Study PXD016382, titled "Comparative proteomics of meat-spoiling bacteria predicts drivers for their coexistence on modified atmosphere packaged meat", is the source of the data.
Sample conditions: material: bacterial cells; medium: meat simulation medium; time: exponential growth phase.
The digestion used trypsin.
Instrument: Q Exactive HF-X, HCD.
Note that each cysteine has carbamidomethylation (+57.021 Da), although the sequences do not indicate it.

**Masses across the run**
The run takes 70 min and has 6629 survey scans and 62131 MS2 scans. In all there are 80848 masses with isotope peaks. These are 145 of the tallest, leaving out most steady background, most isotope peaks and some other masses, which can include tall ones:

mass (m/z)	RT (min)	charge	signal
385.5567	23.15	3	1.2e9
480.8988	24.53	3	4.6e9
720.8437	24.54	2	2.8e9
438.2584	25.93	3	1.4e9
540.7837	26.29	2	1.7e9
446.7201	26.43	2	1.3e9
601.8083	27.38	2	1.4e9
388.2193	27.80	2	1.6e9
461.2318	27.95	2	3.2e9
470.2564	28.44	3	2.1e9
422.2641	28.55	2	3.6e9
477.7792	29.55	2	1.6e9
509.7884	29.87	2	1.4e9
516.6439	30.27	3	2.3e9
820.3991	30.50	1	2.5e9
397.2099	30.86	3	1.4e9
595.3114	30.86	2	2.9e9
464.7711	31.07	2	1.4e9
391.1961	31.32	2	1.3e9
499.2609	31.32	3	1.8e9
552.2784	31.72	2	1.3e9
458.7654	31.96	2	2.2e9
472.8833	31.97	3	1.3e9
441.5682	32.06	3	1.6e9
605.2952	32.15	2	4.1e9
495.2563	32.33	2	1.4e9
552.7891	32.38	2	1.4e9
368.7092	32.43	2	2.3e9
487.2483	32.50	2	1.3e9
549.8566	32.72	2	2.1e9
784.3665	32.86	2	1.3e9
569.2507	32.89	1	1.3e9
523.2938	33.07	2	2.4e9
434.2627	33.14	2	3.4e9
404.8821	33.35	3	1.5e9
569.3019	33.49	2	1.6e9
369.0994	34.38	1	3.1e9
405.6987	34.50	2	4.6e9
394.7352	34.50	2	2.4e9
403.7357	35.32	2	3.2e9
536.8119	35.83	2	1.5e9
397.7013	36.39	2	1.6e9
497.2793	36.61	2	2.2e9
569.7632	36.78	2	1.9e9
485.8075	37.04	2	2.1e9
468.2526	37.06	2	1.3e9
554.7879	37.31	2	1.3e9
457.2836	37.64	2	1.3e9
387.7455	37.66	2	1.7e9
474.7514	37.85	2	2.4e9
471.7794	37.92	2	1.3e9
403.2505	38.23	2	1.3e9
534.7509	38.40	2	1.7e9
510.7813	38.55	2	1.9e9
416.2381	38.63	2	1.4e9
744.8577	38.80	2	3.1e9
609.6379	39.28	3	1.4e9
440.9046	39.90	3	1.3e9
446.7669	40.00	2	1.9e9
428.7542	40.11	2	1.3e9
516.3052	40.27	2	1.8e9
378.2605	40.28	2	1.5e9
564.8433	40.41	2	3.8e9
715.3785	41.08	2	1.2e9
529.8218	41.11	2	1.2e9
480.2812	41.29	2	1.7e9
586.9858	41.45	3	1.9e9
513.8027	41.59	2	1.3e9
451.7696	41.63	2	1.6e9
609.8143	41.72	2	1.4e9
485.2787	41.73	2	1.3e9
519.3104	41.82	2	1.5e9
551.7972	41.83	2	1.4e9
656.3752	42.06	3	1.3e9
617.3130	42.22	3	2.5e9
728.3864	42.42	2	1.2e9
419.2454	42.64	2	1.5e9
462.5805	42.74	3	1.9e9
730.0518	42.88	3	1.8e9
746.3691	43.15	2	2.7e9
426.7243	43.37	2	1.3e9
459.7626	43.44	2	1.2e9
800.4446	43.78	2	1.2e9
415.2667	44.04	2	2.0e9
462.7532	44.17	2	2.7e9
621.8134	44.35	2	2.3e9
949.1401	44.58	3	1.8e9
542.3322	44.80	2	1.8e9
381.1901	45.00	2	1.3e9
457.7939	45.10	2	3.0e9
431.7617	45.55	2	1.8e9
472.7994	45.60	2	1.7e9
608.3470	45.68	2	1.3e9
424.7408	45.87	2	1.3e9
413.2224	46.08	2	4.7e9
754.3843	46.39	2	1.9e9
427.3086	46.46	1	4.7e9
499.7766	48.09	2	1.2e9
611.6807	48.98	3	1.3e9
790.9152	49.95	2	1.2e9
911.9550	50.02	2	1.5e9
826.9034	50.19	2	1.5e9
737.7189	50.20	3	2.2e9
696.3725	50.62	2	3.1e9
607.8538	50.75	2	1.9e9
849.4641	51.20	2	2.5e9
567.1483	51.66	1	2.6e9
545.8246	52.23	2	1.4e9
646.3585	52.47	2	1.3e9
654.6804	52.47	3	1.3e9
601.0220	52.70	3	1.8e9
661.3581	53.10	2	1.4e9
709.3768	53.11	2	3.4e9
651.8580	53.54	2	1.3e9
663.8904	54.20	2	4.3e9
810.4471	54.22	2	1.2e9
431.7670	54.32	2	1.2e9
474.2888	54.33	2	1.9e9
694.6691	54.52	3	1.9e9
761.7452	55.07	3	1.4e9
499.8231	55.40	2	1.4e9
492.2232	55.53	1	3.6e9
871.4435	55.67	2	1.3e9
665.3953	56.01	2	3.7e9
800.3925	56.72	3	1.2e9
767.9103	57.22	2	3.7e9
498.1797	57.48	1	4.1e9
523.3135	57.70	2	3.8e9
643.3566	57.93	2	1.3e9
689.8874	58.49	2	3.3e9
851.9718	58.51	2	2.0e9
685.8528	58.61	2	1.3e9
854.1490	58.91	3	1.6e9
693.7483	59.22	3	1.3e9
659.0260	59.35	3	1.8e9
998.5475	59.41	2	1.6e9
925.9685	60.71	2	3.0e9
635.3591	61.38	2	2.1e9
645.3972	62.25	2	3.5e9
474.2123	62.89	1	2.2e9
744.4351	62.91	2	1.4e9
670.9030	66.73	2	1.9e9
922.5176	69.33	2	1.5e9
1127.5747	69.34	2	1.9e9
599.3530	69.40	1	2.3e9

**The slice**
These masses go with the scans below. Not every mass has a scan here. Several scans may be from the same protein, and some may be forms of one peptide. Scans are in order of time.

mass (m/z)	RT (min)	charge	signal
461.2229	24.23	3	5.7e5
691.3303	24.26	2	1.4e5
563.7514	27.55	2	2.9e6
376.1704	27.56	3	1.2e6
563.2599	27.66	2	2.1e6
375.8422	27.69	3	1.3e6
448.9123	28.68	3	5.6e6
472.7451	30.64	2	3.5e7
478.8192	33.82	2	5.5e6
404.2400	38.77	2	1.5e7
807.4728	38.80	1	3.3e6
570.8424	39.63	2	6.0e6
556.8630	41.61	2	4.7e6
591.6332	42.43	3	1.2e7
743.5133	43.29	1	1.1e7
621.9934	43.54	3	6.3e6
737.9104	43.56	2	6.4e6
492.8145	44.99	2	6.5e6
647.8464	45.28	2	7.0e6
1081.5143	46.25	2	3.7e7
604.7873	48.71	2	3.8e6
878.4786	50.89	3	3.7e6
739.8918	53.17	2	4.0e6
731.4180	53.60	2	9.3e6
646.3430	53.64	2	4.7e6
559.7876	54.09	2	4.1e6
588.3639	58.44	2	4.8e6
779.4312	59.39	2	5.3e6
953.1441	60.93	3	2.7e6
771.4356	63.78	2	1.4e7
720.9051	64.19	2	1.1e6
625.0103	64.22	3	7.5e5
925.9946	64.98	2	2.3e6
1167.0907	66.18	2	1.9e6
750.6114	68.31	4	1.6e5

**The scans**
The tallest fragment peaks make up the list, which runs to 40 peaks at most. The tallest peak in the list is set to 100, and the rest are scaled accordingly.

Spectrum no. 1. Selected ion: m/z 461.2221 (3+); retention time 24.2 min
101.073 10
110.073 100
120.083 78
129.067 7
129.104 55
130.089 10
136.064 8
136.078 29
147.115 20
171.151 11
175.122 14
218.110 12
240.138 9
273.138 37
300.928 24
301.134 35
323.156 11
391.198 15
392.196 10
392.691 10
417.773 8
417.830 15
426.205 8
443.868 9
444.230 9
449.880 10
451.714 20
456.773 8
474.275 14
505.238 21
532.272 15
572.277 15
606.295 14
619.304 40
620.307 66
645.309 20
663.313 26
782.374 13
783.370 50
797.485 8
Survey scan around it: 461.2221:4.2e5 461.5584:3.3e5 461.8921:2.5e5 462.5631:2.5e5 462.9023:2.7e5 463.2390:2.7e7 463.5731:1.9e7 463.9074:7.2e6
Fragment matches:
101.073: immonium Q
120.083: immonium F
175.122: y1
240.138: b2-H2O
323.156: y6-H2O(2+)
391.198: y3
426.205: b4-H2O
505.238: y4
572.277: b5
606.295: y5
645.309: y6-H2O
663.313: y6
Proposed sequence: KEGEQFGTNSER (confidence 98%)
From: Peptide ABC transporter substrate-binding protein (RAK27_04140, A0AAW9JWF5)

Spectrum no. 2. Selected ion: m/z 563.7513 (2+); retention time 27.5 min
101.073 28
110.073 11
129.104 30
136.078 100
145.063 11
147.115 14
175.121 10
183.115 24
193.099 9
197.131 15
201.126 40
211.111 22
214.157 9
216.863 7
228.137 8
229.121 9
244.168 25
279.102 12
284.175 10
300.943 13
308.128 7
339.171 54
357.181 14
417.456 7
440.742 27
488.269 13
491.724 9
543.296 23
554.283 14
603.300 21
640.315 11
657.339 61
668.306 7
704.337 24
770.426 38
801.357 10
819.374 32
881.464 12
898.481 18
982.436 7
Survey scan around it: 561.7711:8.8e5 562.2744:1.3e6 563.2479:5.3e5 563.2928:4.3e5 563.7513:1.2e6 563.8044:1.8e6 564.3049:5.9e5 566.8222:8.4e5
Fragment matches:
110.073: immonium H
129.104: y1-H2O
136.078: immonium Y
145.063: b2
147.115: y1
284.175: y2
308.128: b3
488.269: y4
491.724: y8(2+)
603.300: y5
801.357: y7-H2O
819.374: y7
982.436: y8
Proposed sequence: SGYDTN[+0.9840]GFHK (confidence 99%)
From: Peptidoglycan DD-metalloendopeptidase family protein (RAK27_05035, A0AAW9K439)

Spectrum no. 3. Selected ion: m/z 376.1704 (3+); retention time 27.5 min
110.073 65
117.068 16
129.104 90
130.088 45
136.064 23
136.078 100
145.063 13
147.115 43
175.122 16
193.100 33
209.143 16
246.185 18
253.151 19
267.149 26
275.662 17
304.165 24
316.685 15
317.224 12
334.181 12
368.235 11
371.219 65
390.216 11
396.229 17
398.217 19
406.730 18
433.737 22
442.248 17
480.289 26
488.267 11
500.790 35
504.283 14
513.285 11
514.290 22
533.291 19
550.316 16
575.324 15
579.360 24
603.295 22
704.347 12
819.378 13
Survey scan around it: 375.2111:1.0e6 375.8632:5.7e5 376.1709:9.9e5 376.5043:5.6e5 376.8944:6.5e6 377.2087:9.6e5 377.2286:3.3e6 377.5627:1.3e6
Same neutral mass as scan 2, in a different charge state and at about the same time. The peaks in common include that scan's b2, y1, y4, y5 and y7.
Fragment matches:
110.073: immonium H
117.068: a2
129.104: y1-H2O
130.088: y1-NH3
136.078: immonium Y
145.063: b2
147.115: y1
267.149: y2-NH3
488.267: y4
603.295: y5
704.347: y6
819.378: y7
Proposed sequence: SGYDTN[+0.9840]GFHK (confidence 98%)
From: Peptidoglycan DD-metalloendopeptidase family protein (RAK27_05035, A0AAW9K439)

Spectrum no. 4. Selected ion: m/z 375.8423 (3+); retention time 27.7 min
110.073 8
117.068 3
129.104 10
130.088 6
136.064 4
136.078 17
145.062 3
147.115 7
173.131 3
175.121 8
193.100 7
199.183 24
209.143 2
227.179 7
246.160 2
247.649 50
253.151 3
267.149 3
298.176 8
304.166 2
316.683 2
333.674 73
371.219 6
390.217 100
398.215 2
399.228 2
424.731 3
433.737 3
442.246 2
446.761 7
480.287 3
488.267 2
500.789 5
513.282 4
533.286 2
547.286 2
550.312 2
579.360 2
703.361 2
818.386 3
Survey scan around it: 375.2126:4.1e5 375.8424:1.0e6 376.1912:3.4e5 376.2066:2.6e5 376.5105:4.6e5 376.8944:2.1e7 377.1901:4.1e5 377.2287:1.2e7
Relative to scan 2, the neutral mass is about 0.98 Da lighter. Recurring here: scan 2's b2, y1 and y4. Shifted by that mass: scan 2's y7 to 818.386.
Fragment matches:
110.073: immonium H
117.068: a2
129.104: y1-H2O
130.088: y1-NH3
136.078: immonium Y
145.062: b2
147.115: y1
267.149: y2-NH3
488.267: y4
703.361: y6
818.386: y7
Proposed sequence: SGYDTNGFHK (confidence 90%)
From: Peptidoglycan DD-metalloendopeptidase family protein (RAK27_05035, A0AAW9K439)

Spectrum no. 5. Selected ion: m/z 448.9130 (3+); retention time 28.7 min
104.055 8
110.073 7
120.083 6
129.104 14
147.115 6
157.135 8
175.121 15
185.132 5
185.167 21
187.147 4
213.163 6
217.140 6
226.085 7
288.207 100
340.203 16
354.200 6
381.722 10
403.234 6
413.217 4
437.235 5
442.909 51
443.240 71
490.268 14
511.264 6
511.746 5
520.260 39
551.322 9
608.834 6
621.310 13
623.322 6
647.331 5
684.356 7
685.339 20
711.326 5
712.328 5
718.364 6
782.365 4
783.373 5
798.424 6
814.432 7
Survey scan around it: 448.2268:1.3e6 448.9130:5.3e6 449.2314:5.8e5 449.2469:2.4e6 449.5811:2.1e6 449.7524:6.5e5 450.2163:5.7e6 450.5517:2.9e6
Fragment matches:
104.055: immonium M
175.121: y1
226.085: b2-H2O
288.207: y2
354.200: b6-NH3(2+)
403.234: y3
442.909: p-H2O(3+)
443.240: p-NH3(3+)
490.268: y4
511.264: b4-NH3
520.260: b9-H2O(2+)
551.322: y9(2+)
608.834: y10(2+)
621.310: y5
Proposed sequence: QDKRPVMSDIR (confidence 99%)
From: Replicative DNA helicase (dnaB, A0AAW9K1Z6)

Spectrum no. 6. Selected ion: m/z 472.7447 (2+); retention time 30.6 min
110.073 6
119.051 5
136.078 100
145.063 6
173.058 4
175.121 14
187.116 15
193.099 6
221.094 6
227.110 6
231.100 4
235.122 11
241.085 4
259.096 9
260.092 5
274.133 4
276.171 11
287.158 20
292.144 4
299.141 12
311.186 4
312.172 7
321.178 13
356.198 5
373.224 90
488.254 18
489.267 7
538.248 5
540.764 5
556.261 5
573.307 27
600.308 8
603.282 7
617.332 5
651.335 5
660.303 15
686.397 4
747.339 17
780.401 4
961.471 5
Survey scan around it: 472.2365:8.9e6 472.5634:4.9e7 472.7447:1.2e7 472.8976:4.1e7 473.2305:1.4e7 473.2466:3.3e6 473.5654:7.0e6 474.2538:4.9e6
Fragment matches:
175.121: y1
231.100: a2
241.085: b2-H2O
259.096: b2
276.171: y2
287.158: y5(2+)
573.307: y5
686.397: y6
Proposed sequence: EELPEATR (confidence 60%)
From: GyrI-like domain-containing protein (RAK27_00725, A0AAW9JRG8), if the peptide is right
Likely also present: YGPHTLSGDDPTR, charge 3, m/z 472.56; its peaks: b2 221.094, y3 373.224, y4 488.254, b5 556.261, y5 603.282, y6 660.303, y7 747.339, y9 961.471

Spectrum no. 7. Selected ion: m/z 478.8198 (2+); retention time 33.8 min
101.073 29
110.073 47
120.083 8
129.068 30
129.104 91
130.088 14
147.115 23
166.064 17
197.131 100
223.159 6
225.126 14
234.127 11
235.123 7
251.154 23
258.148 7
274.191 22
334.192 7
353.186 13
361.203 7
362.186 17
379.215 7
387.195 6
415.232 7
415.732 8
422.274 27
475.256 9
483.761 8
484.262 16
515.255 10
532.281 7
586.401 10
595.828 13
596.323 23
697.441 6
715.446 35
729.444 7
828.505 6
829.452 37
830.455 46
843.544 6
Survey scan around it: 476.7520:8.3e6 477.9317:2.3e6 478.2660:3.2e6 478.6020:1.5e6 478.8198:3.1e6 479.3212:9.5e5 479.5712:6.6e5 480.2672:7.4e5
Fragment matches:
129.104: y1-H2O
130.088: y1-NH3
147.115: y1
422.274: y8(2+)
586.401: y6
697.441: y7-H2O
715.446: y7
843.544: y8
Proposed sequence: IKEGLVAVK (confidence 90%)
From: Peptidoglycan DD-metalloendopeptidase family protein (RAK27_05035, A0AAW9K439)

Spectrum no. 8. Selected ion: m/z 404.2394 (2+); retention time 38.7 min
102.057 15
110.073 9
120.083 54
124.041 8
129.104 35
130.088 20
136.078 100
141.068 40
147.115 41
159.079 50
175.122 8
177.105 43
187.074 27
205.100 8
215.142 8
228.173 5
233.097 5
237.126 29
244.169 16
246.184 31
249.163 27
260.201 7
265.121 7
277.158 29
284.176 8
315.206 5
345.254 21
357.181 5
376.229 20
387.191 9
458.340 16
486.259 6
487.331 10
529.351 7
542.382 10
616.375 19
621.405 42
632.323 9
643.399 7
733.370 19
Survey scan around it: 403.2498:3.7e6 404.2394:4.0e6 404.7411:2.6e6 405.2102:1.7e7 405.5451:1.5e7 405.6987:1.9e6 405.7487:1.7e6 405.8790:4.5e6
Fragment matches:
102.057: immonium E
129.104: y1-H2O
130.088: y1-NH3
136.078: immonium Y
147.115: y1
159.079: a2
187.074: b2
228.173: y2-H2O
246.184: y2
249.163: int(YL-CO)
277.158: int(YL)
345.254: y3
376.229: int(YLV)
458.340: y4
621.405: y5
Proposed sequence: GEYLVVK (confidence 99%)
From: GyrI-like domain-containing protein (RAK27_00725, A0AAW9JRG8)

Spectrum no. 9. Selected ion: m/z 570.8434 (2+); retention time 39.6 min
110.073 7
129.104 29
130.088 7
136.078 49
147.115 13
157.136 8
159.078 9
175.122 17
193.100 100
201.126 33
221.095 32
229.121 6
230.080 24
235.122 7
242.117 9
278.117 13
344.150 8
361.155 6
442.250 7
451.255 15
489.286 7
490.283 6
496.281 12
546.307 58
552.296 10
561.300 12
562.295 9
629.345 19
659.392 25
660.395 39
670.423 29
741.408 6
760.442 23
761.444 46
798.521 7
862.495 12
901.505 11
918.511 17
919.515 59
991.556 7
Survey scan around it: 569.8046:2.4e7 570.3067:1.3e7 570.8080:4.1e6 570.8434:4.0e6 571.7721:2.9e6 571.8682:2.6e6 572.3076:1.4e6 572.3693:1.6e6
Fragment matches:
130.088: y1-NH3
147.115: y1
230.080: b2
670.423: y6
798.521: y7
Proposed sequence: DNLKPLLAEK (confidence 90%)
From: Peptidoglycan DD-metalloendopeptidase family protein (RAK27_05035, A0AAW9K439)

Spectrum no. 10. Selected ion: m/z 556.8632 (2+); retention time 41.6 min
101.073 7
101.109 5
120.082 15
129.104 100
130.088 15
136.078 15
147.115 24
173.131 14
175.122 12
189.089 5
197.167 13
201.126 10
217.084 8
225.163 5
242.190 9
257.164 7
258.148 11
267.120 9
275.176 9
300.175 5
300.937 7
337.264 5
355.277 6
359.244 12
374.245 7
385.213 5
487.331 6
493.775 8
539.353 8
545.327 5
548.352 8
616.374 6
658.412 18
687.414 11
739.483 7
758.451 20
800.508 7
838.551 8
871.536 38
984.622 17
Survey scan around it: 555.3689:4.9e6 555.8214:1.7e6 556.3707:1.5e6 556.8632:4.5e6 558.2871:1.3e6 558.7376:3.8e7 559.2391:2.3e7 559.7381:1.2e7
Fragment matches:
101.073: immonium Q
101.109: a1
129.104: y1-H2O
130.088: y1-NH3
147.115: y1
225.163: b2-NH3
242.190: b2
257.164: y2-H2O
258.148: y2-NH3
275.176: y2
300.175: y5-NH3(2+)
337.264: b3-H2O
355.277: b3
374.245: y3
385.213: int(LAAE)
487.331: y4
548.352: p-NH3(2+)
616.374: y5
687.414: y6
739.483: b7
758.451: y7
838.551: b8
871.536: y8
984.622: y9
Proposed sequence: KLLAAELVQK (confidence 99%)
From: Peptidoglycan DD-metalloendopeptidase family protein (RAK27_05035, A0AAW9K439)

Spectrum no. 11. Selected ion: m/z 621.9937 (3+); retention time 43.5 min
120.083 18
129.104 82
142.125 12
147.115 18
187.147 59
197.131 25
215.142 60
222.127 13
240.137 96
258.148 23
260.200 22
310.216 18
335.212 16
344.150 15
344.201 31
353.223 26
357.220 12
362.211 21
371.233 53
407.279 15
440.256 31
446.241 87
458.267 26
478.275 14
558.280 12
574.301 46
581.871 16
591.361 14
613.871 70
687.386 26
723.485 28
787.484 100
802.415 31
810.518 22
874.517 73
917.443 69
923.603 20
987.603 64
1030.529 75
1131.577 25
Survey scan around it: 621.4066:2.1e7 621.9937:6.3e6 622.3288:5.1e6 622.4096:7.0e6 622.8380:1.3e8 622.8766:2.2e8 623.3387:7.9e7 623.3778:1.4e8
Fragment matches:
147.115: y1
353.223: b3-H2O
371.233: b3
917.443: y9-NH3
Proposed sequence: IKELDEAMTQSDVSIGK (confidence 60%)
From: Peptidoglycan DD-metalloendopeptidase family protein (RAK27_05035, A0AAW9K439), if the peptide is right

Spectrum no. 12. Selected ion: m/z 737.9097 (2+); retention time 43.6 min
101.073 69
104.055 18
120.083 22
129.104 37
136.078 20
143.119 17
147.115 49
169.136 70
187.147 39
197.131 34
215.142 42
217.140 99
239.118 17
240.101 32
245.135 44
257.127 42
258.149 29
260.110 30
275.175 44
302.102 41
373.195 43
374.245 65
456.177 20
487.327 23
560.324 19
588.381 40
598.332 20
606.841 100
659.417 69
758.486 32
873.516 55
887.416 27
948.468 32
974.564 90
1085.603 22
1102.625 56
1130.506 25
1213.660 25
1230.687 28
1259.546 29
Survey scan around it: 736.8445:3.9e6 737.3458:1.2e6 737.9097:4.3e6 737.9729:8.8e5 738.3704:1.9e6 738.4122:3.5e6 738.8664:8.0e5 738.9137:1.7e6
Fragment matches:
101.073: immonium Q
104.055: immonium M
129.104: y1-H2O
147.115: y1
187.147: int(TI-CO)
197.131: int(TI-H2O)
215.142: int(TI)
217.140: a2
245.135: b2
257.127: int(QQ)
258.149: y2-NH3
260.110: int(MQ)
275.175: y2
373.195: b3
374.245: y3
487.327: y4
588.381: y5
606.841: y11-H2O(2+)
659.417: y6
758.486: y7
873.516: y8
974.564: y9
1085.603: y10-NH3
1102.625: y10
1213.660: y11-NH3
1230.687: y11
Proposed sequence: LMQQTDVATIVQK (confidence 99%)
From: MurR/RpiR family transcriptional regulator (RAK27_01590, A0AAW9K0N9)

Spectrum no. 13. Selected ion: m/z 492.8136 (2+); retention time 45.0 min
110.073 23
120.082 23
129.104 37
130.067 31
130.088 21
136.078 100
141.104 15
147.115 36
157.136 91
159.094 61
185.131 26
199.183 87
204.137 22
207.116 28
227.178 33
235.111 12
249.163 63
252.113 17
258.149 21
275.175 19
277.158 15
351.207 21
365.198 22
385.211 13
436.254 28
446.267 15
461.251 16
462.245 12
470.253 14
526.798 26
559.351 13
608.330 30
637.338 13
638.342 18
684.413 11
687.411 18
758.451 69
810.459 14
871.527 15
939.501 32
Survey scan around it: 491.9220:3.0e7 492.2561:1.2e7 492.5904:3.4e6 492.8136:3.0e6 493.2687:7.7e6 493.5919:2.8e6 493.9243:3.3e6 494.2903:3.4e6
Against scan 10, the neutral mass is about 128.10 Da lighter. Shared peaks include scan 10's y1, y2, y6 and y7. Moved by the same mass: scan 10's b3 to 227.178 (b2 here).
Fragment matches:
129.104: y1-H2O
130.088: y1-NH3
147.115: y1
199.183: a2
227.178: b2
258.149: y2-NH3
275.175: y2
385.211: int(LAAE)
687.411: y6
758.451: y7
Proposed sequence: LLAAELVQK (confidence 99%)
From: Peptidoglycan DD-metalloendopeptidase family protein (RAK27_05035, A0AAW9K439)

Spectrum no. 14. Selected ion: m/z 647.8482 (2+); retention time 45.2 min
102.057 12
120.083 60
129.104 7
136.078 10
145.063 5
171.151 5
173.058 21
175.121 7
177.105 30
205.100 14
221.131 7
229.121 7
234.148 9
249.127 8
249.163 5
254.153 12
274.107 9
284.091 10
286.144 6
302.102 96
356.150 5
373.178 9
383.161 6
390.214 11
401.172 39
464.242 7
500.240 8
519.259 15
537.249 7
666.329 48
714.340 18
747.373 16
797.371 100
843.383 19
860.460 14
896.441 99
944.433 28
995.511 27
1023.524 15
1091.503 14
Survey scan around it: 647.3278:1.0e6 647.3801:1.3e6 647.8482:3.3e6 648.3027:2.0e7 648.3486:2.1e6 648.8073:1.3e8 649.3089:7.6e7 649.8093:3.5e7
Fragment matches:
136.078: immonium Y
175.121: y1
254.153: b3-H2O
747.373: y7
860.460: y8
1023.524: y9
Proposed sequence: ASIYIDDTAGIR (confidence 90%)
From: Replicative DNA helicase (dnaB, A0AAW9K1Z6)

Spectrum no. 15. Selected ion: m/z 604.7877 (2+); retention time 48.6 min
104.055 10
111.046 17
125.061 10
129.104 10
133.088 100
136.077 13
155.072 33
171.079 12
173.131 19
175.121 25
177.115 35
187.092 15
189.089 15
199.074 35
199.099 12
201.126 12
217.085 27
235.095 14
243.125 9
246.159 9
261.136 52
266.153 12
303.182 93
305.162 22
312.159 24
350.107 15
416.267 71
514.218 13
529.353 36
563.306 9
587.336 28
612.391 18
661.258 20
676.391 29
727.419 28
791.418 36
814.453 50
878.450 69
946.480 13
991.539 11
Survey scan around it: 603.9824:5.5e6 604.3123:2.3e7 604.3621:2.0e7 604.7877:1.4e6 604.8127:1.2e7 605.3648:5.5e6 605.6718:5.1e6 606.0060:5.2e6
Fragment matches:
104.055: immonium M
136.077: immonium Y
235.095: a2
261.136: y5(2+)
946.480: y8
Proposed sequence: MMYYVGVMSK (confidence 60%)
From: GyrI-like domain-containing protein (RAK27_00725, A0AAW9JRG8), if the peptide is right

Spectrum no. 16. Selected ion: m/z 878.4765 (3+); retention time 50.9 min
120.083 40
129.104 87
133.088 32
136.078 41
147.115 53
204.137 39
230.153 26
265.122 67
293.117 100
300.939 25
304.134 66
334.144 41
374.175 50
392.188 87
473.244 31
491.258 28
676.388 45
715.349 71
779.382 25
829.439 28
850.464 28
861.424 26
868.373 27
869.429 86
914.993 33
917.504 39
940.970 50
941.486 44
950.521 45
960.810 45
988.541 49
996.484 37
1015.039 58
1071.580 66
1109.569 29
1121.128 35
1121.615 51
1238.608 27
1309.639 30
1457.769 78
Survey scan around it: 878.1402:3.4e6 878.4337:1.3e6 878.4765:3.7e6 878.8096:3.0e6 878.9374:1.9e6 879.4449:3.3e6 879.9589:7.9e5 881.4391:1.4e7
Fragment matches:
129.104: y1-H2O
136.078: immonium Y
147.115: y1
230.153: int(TK)
265.122: a2
293.117: b2
374.175: b3-H2O
392.188: b3
473.244: b4-H2O
491.258: b4
914.993: y18(2+)
917.504: y8
950.521: y19(2+)
988.541: y9
1015.039: y20(2+)
1071.580: y21(2+)
1121.128: y22(2+)
1457.769: y14
Proposed sequence: EYVVLEAAATKPDSGIATEQIEAVK with an M+1 precursor (confidence 90%)
From: Peptidoglycan DD-metalloendopeptidase family protein (RAK27_05035, A0AAW9K439)

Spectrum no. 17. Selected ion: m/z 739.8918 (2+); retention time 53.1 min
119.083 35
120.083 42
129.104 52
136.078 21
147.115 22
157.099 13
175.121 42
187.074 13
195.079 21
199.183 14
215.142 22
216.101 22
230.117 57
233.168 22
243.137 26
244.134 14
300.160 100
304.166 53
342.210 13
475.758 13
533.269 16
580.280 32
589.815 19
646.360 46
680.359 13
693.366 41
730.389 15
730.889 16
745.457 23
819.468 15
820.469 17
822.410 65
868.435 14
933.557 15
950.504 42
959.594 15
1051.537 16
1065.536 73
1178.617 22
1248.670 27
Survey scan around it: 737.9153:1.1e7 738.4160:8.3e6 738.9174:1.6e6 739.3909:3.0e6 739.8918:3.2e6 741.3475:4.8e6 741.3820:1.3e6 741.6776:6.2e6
Fragment matches:
129.104: y1-H2O
147.115: y1
230.117: b2
680.359: y12-NH3(2+)
730.389: p-H2O(2+)
730.889: p-H2O(2+) isotope
745.457: y7
959.594: y9
1248.670: y11
Proposed sequence: TQCETLSIVDLAK with an M+1 precursor (confidence 65%)
From: MurR/RpiR family transcriptional regulator (RAK27_01590, A0AAW9K0N9), if the peptide is right

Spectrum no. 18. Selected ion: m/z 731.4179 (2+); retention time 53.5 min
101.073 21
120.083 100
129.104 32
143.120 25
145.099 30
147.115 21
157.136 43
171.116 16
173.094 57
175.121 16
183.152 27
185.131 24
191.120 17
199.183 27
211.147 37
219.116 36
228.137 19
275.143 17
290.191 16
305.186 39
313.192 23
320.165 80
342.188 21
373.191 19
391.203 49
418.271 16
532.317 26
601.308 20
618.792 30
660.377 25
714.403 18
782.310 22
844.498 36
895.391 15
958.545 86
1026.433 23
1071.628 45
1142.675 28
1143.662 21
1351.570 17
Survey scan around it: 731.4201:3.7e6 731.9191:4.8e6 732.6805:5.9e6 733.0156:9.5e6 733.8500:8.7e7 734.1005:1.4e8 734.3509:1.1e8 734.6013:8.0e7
Fragment matches:
101.073: immonium Q
120.083: immonium F
129.104: y1-H2O
143.120: int(IG-CO)
145.099: a2
147.115: y1
157.136: int(AL-CO)
171.116: int(IG)
173.094: b2
185.131: int(AL)
191.120: int(AF-CO)
219.116: int(AF)
228.137: int(LN)
305.186: y3
313.192: int(IAQ)
320.165: b3
373.191: b4-H2O
391.203: b4
418.271: y4
532.317: y5
601.308: b6-NH3
660.377: y6
844.498: y8
958.545: y9
1071.628: y10
1142.675: y11
Proposed sequence: TAFALNIAQNIGTK (confidence 99%)
From: Replicative DNA helicase (dnaB, A0AAW9K1Z6)

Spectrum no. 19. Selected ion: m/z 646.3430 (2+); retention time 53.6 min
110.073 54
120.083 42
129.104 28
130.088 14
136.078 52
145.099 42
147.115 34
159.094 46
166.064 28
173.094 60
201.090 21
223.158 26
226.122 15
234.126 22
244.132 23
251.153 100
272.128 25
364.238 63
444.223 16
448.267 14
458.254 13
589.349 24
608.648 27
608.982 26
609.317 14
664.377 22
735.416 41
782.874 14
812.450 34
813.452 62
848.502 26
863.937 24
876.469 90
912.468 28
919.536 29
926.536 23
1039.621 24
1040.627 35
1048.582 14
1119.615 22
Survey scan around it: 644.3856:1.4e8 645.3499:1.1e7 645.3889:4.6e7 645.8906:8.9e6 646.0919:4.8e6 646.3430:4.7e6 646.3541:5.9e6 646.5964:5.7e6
Fragment matches: no ion series assigned
Proposed sequence: unknown

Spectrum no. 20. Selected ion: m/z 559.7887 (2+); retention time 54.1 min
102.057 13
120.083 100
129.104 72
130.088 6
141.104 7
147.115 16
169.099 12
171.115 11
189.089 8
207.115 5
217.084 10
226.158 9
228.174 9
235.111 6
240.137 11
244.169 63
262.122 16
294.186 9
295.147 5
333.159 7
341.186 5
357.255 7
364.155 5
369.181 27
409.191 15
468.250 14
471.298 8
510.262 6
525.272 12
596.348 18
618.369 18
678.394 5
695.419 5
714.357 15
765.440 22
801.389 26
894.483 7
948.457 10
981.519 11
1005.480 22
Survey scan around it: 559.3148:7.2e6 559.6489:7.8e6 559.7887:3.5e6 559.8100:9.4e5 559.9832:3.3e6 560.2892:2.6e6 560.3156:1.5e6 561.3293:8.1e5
Fragment matches:
102.057: immonium E
120.083: immonium F
129.104: y1-H2O
130.088: y1-NH3
147.115: y1
171.115: b2
294.186: y2
364.155: int(FSE)
510.262: y4
714.357: y6
801.389: y7
948.457: y8
1005.480: y9
Proposed sequence: LGFSGFSEFK (confidence 99%)
From: MurR/RpiR family transcriptional regulator (RAK27_01590, A0AAW9K0N9)

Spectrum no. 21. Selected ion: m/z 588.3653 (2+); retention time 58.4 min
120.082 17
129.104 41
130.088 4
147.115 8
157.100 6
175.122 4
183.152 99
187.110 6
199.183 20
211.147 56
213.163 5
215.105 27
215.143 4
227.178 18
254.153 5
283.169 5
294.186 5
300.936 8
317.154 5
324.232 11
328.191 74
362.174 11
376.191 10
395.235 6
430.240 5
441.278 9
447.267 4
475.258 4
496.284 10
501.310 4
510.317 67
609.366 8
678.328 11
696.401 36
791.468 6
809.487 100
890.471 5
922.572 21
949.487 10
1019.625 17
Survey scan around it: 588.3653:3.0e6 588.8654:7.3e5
Fragment matches:
120.082: immonium F
129.104: a2
130.088: y1-NH3
147.115: y1
157.100: b2
183.152: int(PI-CO)
199.183: int(IL-CO)
211.147: int(PI)
215.143: int(IT)
227.178: int(IL)
254.153: b3
294.186: y2
324.232: int(PIL)
395.235: y3
496.284: y4
501.310: y9-H2O(2+)
510.317: y9(2+)
609.366: y5
696.401: y6
809.487: y7
922.572: y8
1019.625: y9
Proposed sequence: GVPILSITTFK (confidence 99%)
From: MurR/RpiR family transcriptional regulator (RAK27_01590, A0AAW9K0N9)

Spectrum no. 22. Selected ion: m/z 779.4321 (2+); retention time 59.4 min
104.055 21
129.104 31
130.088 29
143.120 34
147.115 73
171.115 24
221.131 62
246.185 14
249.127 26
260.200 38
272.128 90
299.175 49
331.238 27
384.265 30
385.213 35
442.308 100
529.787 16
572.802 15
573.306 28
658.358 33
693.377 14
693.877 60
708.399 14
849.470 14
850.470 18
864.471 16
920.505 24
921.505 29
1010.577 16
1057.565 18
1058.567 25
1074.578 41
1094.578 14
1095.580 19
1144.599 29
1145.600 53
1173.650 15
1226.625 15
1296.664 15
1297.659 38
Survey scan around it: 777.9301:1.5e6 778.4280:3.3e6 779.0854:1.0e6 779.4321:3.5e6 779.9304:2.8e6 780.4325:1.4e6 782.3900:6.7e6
Fragment matches:
104.055: immonium M
129.104: y1-H2O
130.088: y1-NH3
147.115: y1
246.185: y2
272.128: b3
385.213: b4
442.308: y4
1010.577: y9-CH4SO
1074.578: y9
1173.650: y10
Proposed sequence: DGVLVGEM[+15.9949]WIPVVK (confidence 90%)
From: GyrI-like domain-containing protein (RAK27_00725, A0AAW9JRG8)

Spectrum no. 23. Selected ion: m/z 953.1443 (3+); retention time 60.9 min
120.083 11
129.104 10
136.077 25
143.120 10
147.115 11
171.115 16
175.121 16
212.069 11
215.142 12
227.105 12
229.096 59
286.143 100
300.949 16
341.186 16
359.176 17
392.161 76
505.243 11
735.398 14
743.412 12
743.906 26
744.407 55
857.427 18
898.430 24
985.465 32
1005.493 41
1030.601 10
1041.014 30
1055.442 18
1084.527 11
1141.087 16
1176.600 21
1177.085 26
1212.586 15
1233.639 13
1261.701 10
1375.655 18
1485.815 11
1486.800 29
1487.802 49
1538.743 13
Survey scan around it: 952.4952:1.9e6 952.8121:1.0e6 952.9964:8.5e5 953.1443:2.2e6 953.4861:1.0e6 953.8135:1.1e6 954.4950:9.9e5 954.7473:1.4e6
Fragment matches:
120.083: immonium F
136.077: immonium Y
175.121: y1
212.069: b2-NH3
229.096: b2
359.176: int(PFN)
392.161: b3
505.243: b4
898.430: y7
985.465: y8
1005.493: y16(2+)
1041.014: y17(2+)
1084.527: y9
1141.087: y19(2+)
1176.600: y20(2+)
1212.586: y10
1375.655: y11
1538.743: y12
Proposed sequence: NNYLASLAPFNLYYQVSPMHQTER with an M+1 precursor (confidence 90%)
From: MurR/RpiR family transcriptional regulator (RAK27_01590, A0AAW9K0N9)

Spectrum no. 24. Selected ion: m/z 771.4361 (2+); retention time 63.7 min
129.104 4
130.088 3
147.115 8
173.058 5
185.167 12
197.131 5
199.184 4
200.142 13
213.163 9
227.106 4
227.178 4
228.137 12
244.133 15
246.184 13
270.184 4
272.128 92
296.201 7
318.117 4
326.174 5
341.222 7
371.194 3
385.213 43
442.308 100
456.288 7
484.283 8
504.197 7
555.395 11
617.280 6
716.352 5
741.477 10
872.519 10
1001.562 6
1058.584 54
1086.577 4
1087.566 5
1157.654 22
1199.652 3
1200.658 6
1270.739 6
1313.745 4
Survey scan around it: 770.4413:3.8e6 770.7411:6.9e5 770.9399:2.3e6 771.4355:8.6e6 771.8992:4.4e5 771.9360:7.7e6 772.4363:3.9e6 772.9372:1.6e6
Relative to scan 22, this peptide measures about 15.99 Da lighter. The peaks in common include that scan's b3, b4, y1, y2 and y4. Shifted by that mass: scan 22's y9 to 1058.584, y10 to 1157.654.
Fragment matches:
129.104: y1-H2O
130.088: y1-NH3
147.115: y1
173.058: b2
185.167: int(VL-CO)
197.131: int(PV)
213.163: int(VL)
244.133: a3
246.184: y2
270.184: int(GVL)
272.128: b3
296.201: int(PVV)
318.117: int(GEM)
385.213: b4
442.308: y4
456.288: a5
484.283: b5
504.197: int(GEMW)
555.395: y5
741.477: y6
872.519: y7
1001.562: y8
1058.584: y9
1157.654: y10
1270.739: y11
Proposed sequence: DGVLVGEMWIPVVK (confidence 99%)
From: GyrI-like domain-containing protein (RAK27_00725, A0AAW9JRG8)

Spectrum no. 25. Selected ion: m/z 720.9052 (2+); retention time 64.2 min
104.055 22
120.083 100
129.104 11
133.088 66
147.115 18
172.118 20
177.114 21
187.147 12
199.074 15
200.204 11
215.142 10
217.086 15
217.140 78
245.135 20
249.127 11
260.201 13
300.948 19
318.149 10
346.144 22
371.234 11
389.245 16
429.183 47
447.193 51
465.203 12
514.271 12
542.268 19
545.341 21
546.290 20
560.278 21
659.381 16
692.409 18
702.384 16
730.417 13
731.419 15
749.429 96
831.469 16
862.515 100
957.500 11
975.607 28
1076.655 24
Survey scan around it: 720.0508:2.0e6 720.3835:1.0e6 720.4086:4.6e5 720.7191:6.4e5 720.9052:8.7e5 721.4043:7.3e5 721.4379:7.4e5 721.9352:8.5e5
Fragment matches:
120.083: immonium F
129.104: y1-H2O
147.115: y1
187.147: int(TI-CO)
199.074: b2-H2O
215.142: int(TI)
217.086: b2
249.127: int(FT)
260.201: y2
346.144: b3-H2O
371.234: y3-H2O
389.245: y3
447.193: b4-H2O
465.203: b4
545.341: y5
560.278: b5-H2O
692.409: y6
731.419: y7-H2O
749.429: y7
862.515: y8
975.607: y9
1076.655: y10
Proposed sequence: ESFTILGFGVELK with an M+1 precursor (confidence 99%)
From: GyrI-like domain-containing protein (RAK27_00725, A0AAW9JRG8)

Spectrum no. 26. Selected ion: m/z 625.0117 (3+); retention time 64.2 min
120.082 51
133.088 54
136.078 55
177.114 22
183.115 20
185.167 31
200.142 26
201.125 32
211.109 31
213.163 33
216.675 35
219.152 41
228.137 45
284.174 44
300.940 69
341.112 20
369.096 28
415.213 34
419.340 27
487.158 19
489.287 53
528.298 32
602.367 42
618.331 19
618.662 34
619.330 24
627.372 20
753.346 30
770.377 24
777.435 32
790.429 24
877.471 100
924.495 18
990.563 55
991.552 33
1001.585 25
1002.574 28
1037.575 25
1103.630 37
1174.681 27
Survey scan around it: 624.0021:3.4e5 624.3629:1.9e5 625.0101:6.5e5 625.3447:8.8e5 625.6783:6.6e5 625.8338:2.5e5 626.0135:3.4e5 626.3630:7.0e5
Fragment matches:
136.078: immonium Y
183.115: int(IS-H2O)
185.167: int(VL-CO)
200.142: a2
201.125: int(IS)
211.109: b2-NH3
213.163: int(VL)
228.137: b2
284.174: y2
415.213: y3
528.298: y4
619.330: p-NH3(3+)
627.372: y5
753.346: b7-NH3
770.377: b7
790.429: y6
877.471: y7
990.563: y8
1103.630: y9
1174.681: y10
Proposed sequence: LNENDLAIISYVLMHK (confidence 99%)
From: MurR/RpiR family transcriptional regulator (RAK27_01590, A0AAW9K0N9)

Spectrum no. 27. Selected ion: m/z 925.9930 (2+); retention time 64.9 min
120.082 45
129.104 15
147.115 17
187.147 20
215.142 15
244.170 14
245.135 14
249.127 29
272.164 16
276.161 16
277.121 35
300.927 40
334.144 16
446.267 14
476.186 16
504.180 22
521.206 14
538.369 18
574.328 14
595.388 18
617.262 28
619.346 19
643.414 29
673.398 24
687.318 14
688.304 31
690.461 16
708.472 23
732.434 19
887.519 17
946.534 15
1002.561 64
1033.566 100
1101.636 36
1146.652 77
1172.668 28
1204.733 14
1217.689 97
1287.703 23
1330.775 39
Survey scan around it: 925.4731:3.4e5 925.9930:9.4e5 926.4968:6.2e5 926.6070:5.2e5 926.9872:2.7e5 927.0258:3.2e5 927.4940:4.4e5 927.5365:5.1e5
Fragment matches:
120.082: immonium F
129.104: y1-H2O
147.115: y1
272.164: int(AIS)
504.180: b5-NH3
521.206: b5
617.262: b6-NH3
619.346: y6
687.318: b7-H2O
688.304: b7-NH3
732.434: y7
946.534: y9
1033.566: y10
1146.652: y11
1217.689: y12
1330.775: y13
Proposed sequence: NSN[+0.9840]GFLAISDVLNSSIAK (confidence 85%)
From: Replicative DNA helicase (dnaB, A0AAW9K1Z6)

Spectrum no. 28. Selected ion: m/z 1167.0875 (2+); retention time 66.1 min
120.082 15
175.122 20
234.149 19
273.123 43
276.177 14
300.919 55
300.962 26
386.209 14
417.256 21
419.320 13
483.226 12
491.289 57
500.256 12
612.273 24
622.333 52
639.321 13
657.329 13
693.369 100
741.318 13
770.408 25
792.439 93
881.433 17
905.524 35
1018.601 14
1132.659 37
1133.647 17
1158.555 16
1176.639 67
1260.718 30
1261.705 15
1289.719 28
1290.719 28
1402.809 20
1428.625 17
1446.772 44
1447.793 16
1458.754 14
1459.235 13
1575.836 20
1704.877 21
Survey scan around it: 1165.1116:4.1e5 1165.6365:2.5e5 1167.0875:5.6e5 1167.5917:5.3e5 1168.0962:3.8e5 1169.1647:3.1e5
Fragment matches:
234.149: y2
273.123: b3
386.209: b4
483.226: b5-NH3
491.289: y5
500.256: b5
612.273: b6-NH3
622.333: y6
693.369: y7
741.318: b7-NH3
792.439: y8
905.524: y9
1018.601: y10
1132.659: y11
1260.718: y12
1575.836: y14
1704.877: y15
Proposed sequence: TGNLNEEEWQNLIVAMGSLSK (confidence 99%)
From: Replicative DNA helicase (dnaB, A0AAW9K1Z6)

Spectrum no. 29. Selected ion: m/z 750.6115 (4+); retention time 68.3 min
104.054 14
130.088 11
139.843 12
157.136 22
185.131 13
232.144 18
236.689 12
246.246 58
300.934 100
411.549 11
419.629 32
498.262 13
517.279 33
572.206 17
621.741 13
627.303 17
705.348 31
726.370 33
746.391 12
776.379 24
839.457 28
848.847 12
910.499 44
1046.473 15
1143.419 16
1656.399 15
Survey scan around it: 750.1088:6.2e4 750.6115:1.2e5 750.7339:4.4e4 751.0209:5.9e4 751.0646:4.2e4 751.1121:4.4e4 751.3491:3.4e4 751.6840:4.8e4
Fragment matches: no ion series assigned
Proposed sequence: none found

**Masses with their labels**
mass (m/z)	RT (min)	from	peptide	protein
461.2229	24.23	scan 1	KEGEQFGTNSER	Peptide ABC transporter substrate-binding protein (A0AAW9JWF5)
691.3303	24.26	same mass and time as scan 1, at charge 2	KEGEQFGTNSER	Peptide ABC transporter substrate-binding protein (A0AAW9JWF5)
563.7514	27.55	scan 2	SGYDTN[+0.9840]GFHK	Peptidoglycan DD-metalloendopeptidase family protein (A0AAW9K439)
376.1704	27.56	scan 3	SGYDTN[+0.9840]GFHK	Peptidoglycan DD-metalloendopeptidase family protein (A0AAW9K439)
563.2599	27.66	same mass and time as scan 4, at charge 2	SGYDTNGFHK	Peptidoglycan DD-metalloendopeptidase family protein (A0AAW9K439)
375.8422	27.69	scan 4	SGYDTNGFHK	Peptidoglycan DD-metalloendopeptidase family protein (A0AAW9K439)
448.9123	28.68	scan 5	QDKRPVMSDIR	dnaB
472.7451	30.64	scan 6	EELPEATR (uncertain)	GyrI-like domain-containing protein (A0AAW9JRG8), if the peptide is right
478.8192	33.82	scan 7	IKEGLVAVK	Peptidoglycan DD-metalloendopeptidase family protein (A0AAW9K439)
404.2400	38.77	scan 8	GEYLVVK	GyrI-like domain-containing protein (A0AAW9JRG8)
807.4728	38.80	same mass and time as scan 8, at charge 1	GEYLVVK	GyrI-like domain-containing protein (A0AAW9JRG8)
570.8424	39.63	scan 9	DNLKPLLAEK	Peptidoglycan DD-metalloendopeptidase family protein (A0AAW9K439)
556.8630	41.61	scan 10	KLLAAELVQK	Peptidoglycan DD-metalloendopeptidase family protein (A0AAW9K439)
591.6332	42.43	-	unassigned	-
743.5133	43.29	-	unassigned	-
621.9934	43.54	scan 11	IKELDEAMTQSDVSIGK (uncertain)	Peptidoglycan DD-metalloendopeptidase family protein (A0AAW9K439), if the peptide is right
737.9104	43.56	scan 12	LMQQTDVATIVQK	MurR/RpiR family transcriptional regulator (A0AAW9K0N9)
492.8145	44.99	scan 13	LLAAELVQK	Peptidoglycan DD-metalloendopeptidase family protein (A0AAW9K439)
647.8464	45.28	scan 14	ASIYIDDTAGIR	dnaB
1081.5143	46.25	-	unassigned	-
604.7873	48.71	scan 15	MMYYVGVMSK (uncertain)	GyrI-like domain-containing protein (A0AAW9JRG8), if the peptide is right
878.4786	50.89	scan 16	EYVVLEAAATKPDSGIATEQIEAVK with an M+1 precursor	Peptidoglycan DD-metalloendopeptidase family protein (A0AAW9K439)
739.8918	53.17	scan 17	TQCETLSIVDLAK with an M+1 precursor (uncertain)	MurR/RpiR family transcriptional regulator (A0AAW9K0N9), if the peptide is right
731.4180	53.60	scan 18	TAFALNIAQNIGTK	dnaB
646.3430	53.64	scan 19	unassigned	-
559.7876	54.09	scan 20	LGFSGFSEFK	MurR/RpiR family transcriptional regulator (A0AAW9K0N9)
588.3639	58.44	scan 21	GVPILSITTFK	MurR/RpiR family transcriptional regulator (A0AAW9K0N9)
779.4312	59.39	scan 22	DGVLVGEM[+15.9949]WIPVVK	GyrI-like domain-containing protein (A0AAW9JRG8)
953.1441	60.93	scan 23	NNYLASLAPFNLYYQVSPMHQTER with an M+1 precursor	MurR/RpiR family transcriptional regulator (A0AAW9K0N9)
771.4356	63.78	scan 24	DGVLVGEMWIPVVK	GyrI-like domain-containing protein (A0AAW9JRG8)
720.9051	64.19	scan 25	ESFTILGFGVELK with an M+1 precursor	GyrI-like domain-containing protein (A0AAW9JRG8)
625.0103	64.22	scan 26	LNENDLAIISYVLMHK	MurR/RpiR family transcriptional regulator (A0AAW9K0N9)
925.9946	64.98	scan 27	NSN[+0.9840]GFLAISDVLNSSIAK	dnaB
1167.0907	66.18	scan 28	TGNLNEEEWQNLIVAMGSLSK	dnaB
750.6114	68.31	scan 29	unassigned	-

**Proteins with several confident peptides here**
- Scans 2, 3, 4, 7, 9, 10, 13 and 16: 6 peptides of Peptidoglycan DD-metalloendopeptidase family protein (RAK27_05035, A0AAW9K439). These scans cover residues 85-93, 100-109, 155-164, 176-200 and 255-264 of its 378 residues. Scan 11 may belong here too.
- Scans 5, 14, 18, 27 and 28: 5 peptides of Replicative DNA helicase (dnaB, A0AAW9K1Z6). These scans cover residues 156-173, 218-231, 266-298 and 371-381 of its 462 residues.
- Scans 8, 22, 24 and 25: 3 peptides of GyrI-like domain-containing protein (RAK27_00725, A0AAW9JRG8). These scans cover residues 10-22, 95-101 and 145-158 of its 159 residues. Scans 6 and 15 may belong here too.
- Scans 12, 20, 21, 23 and 26: 5 peptides of MurR/RpiR family transcriptional regulator (RAK27_01590, A0AAW9K0N9). These scans cover residues 14-29, 58-67, 97-109 and 188-222 of its 252 residues. Scan 17 may belong here too.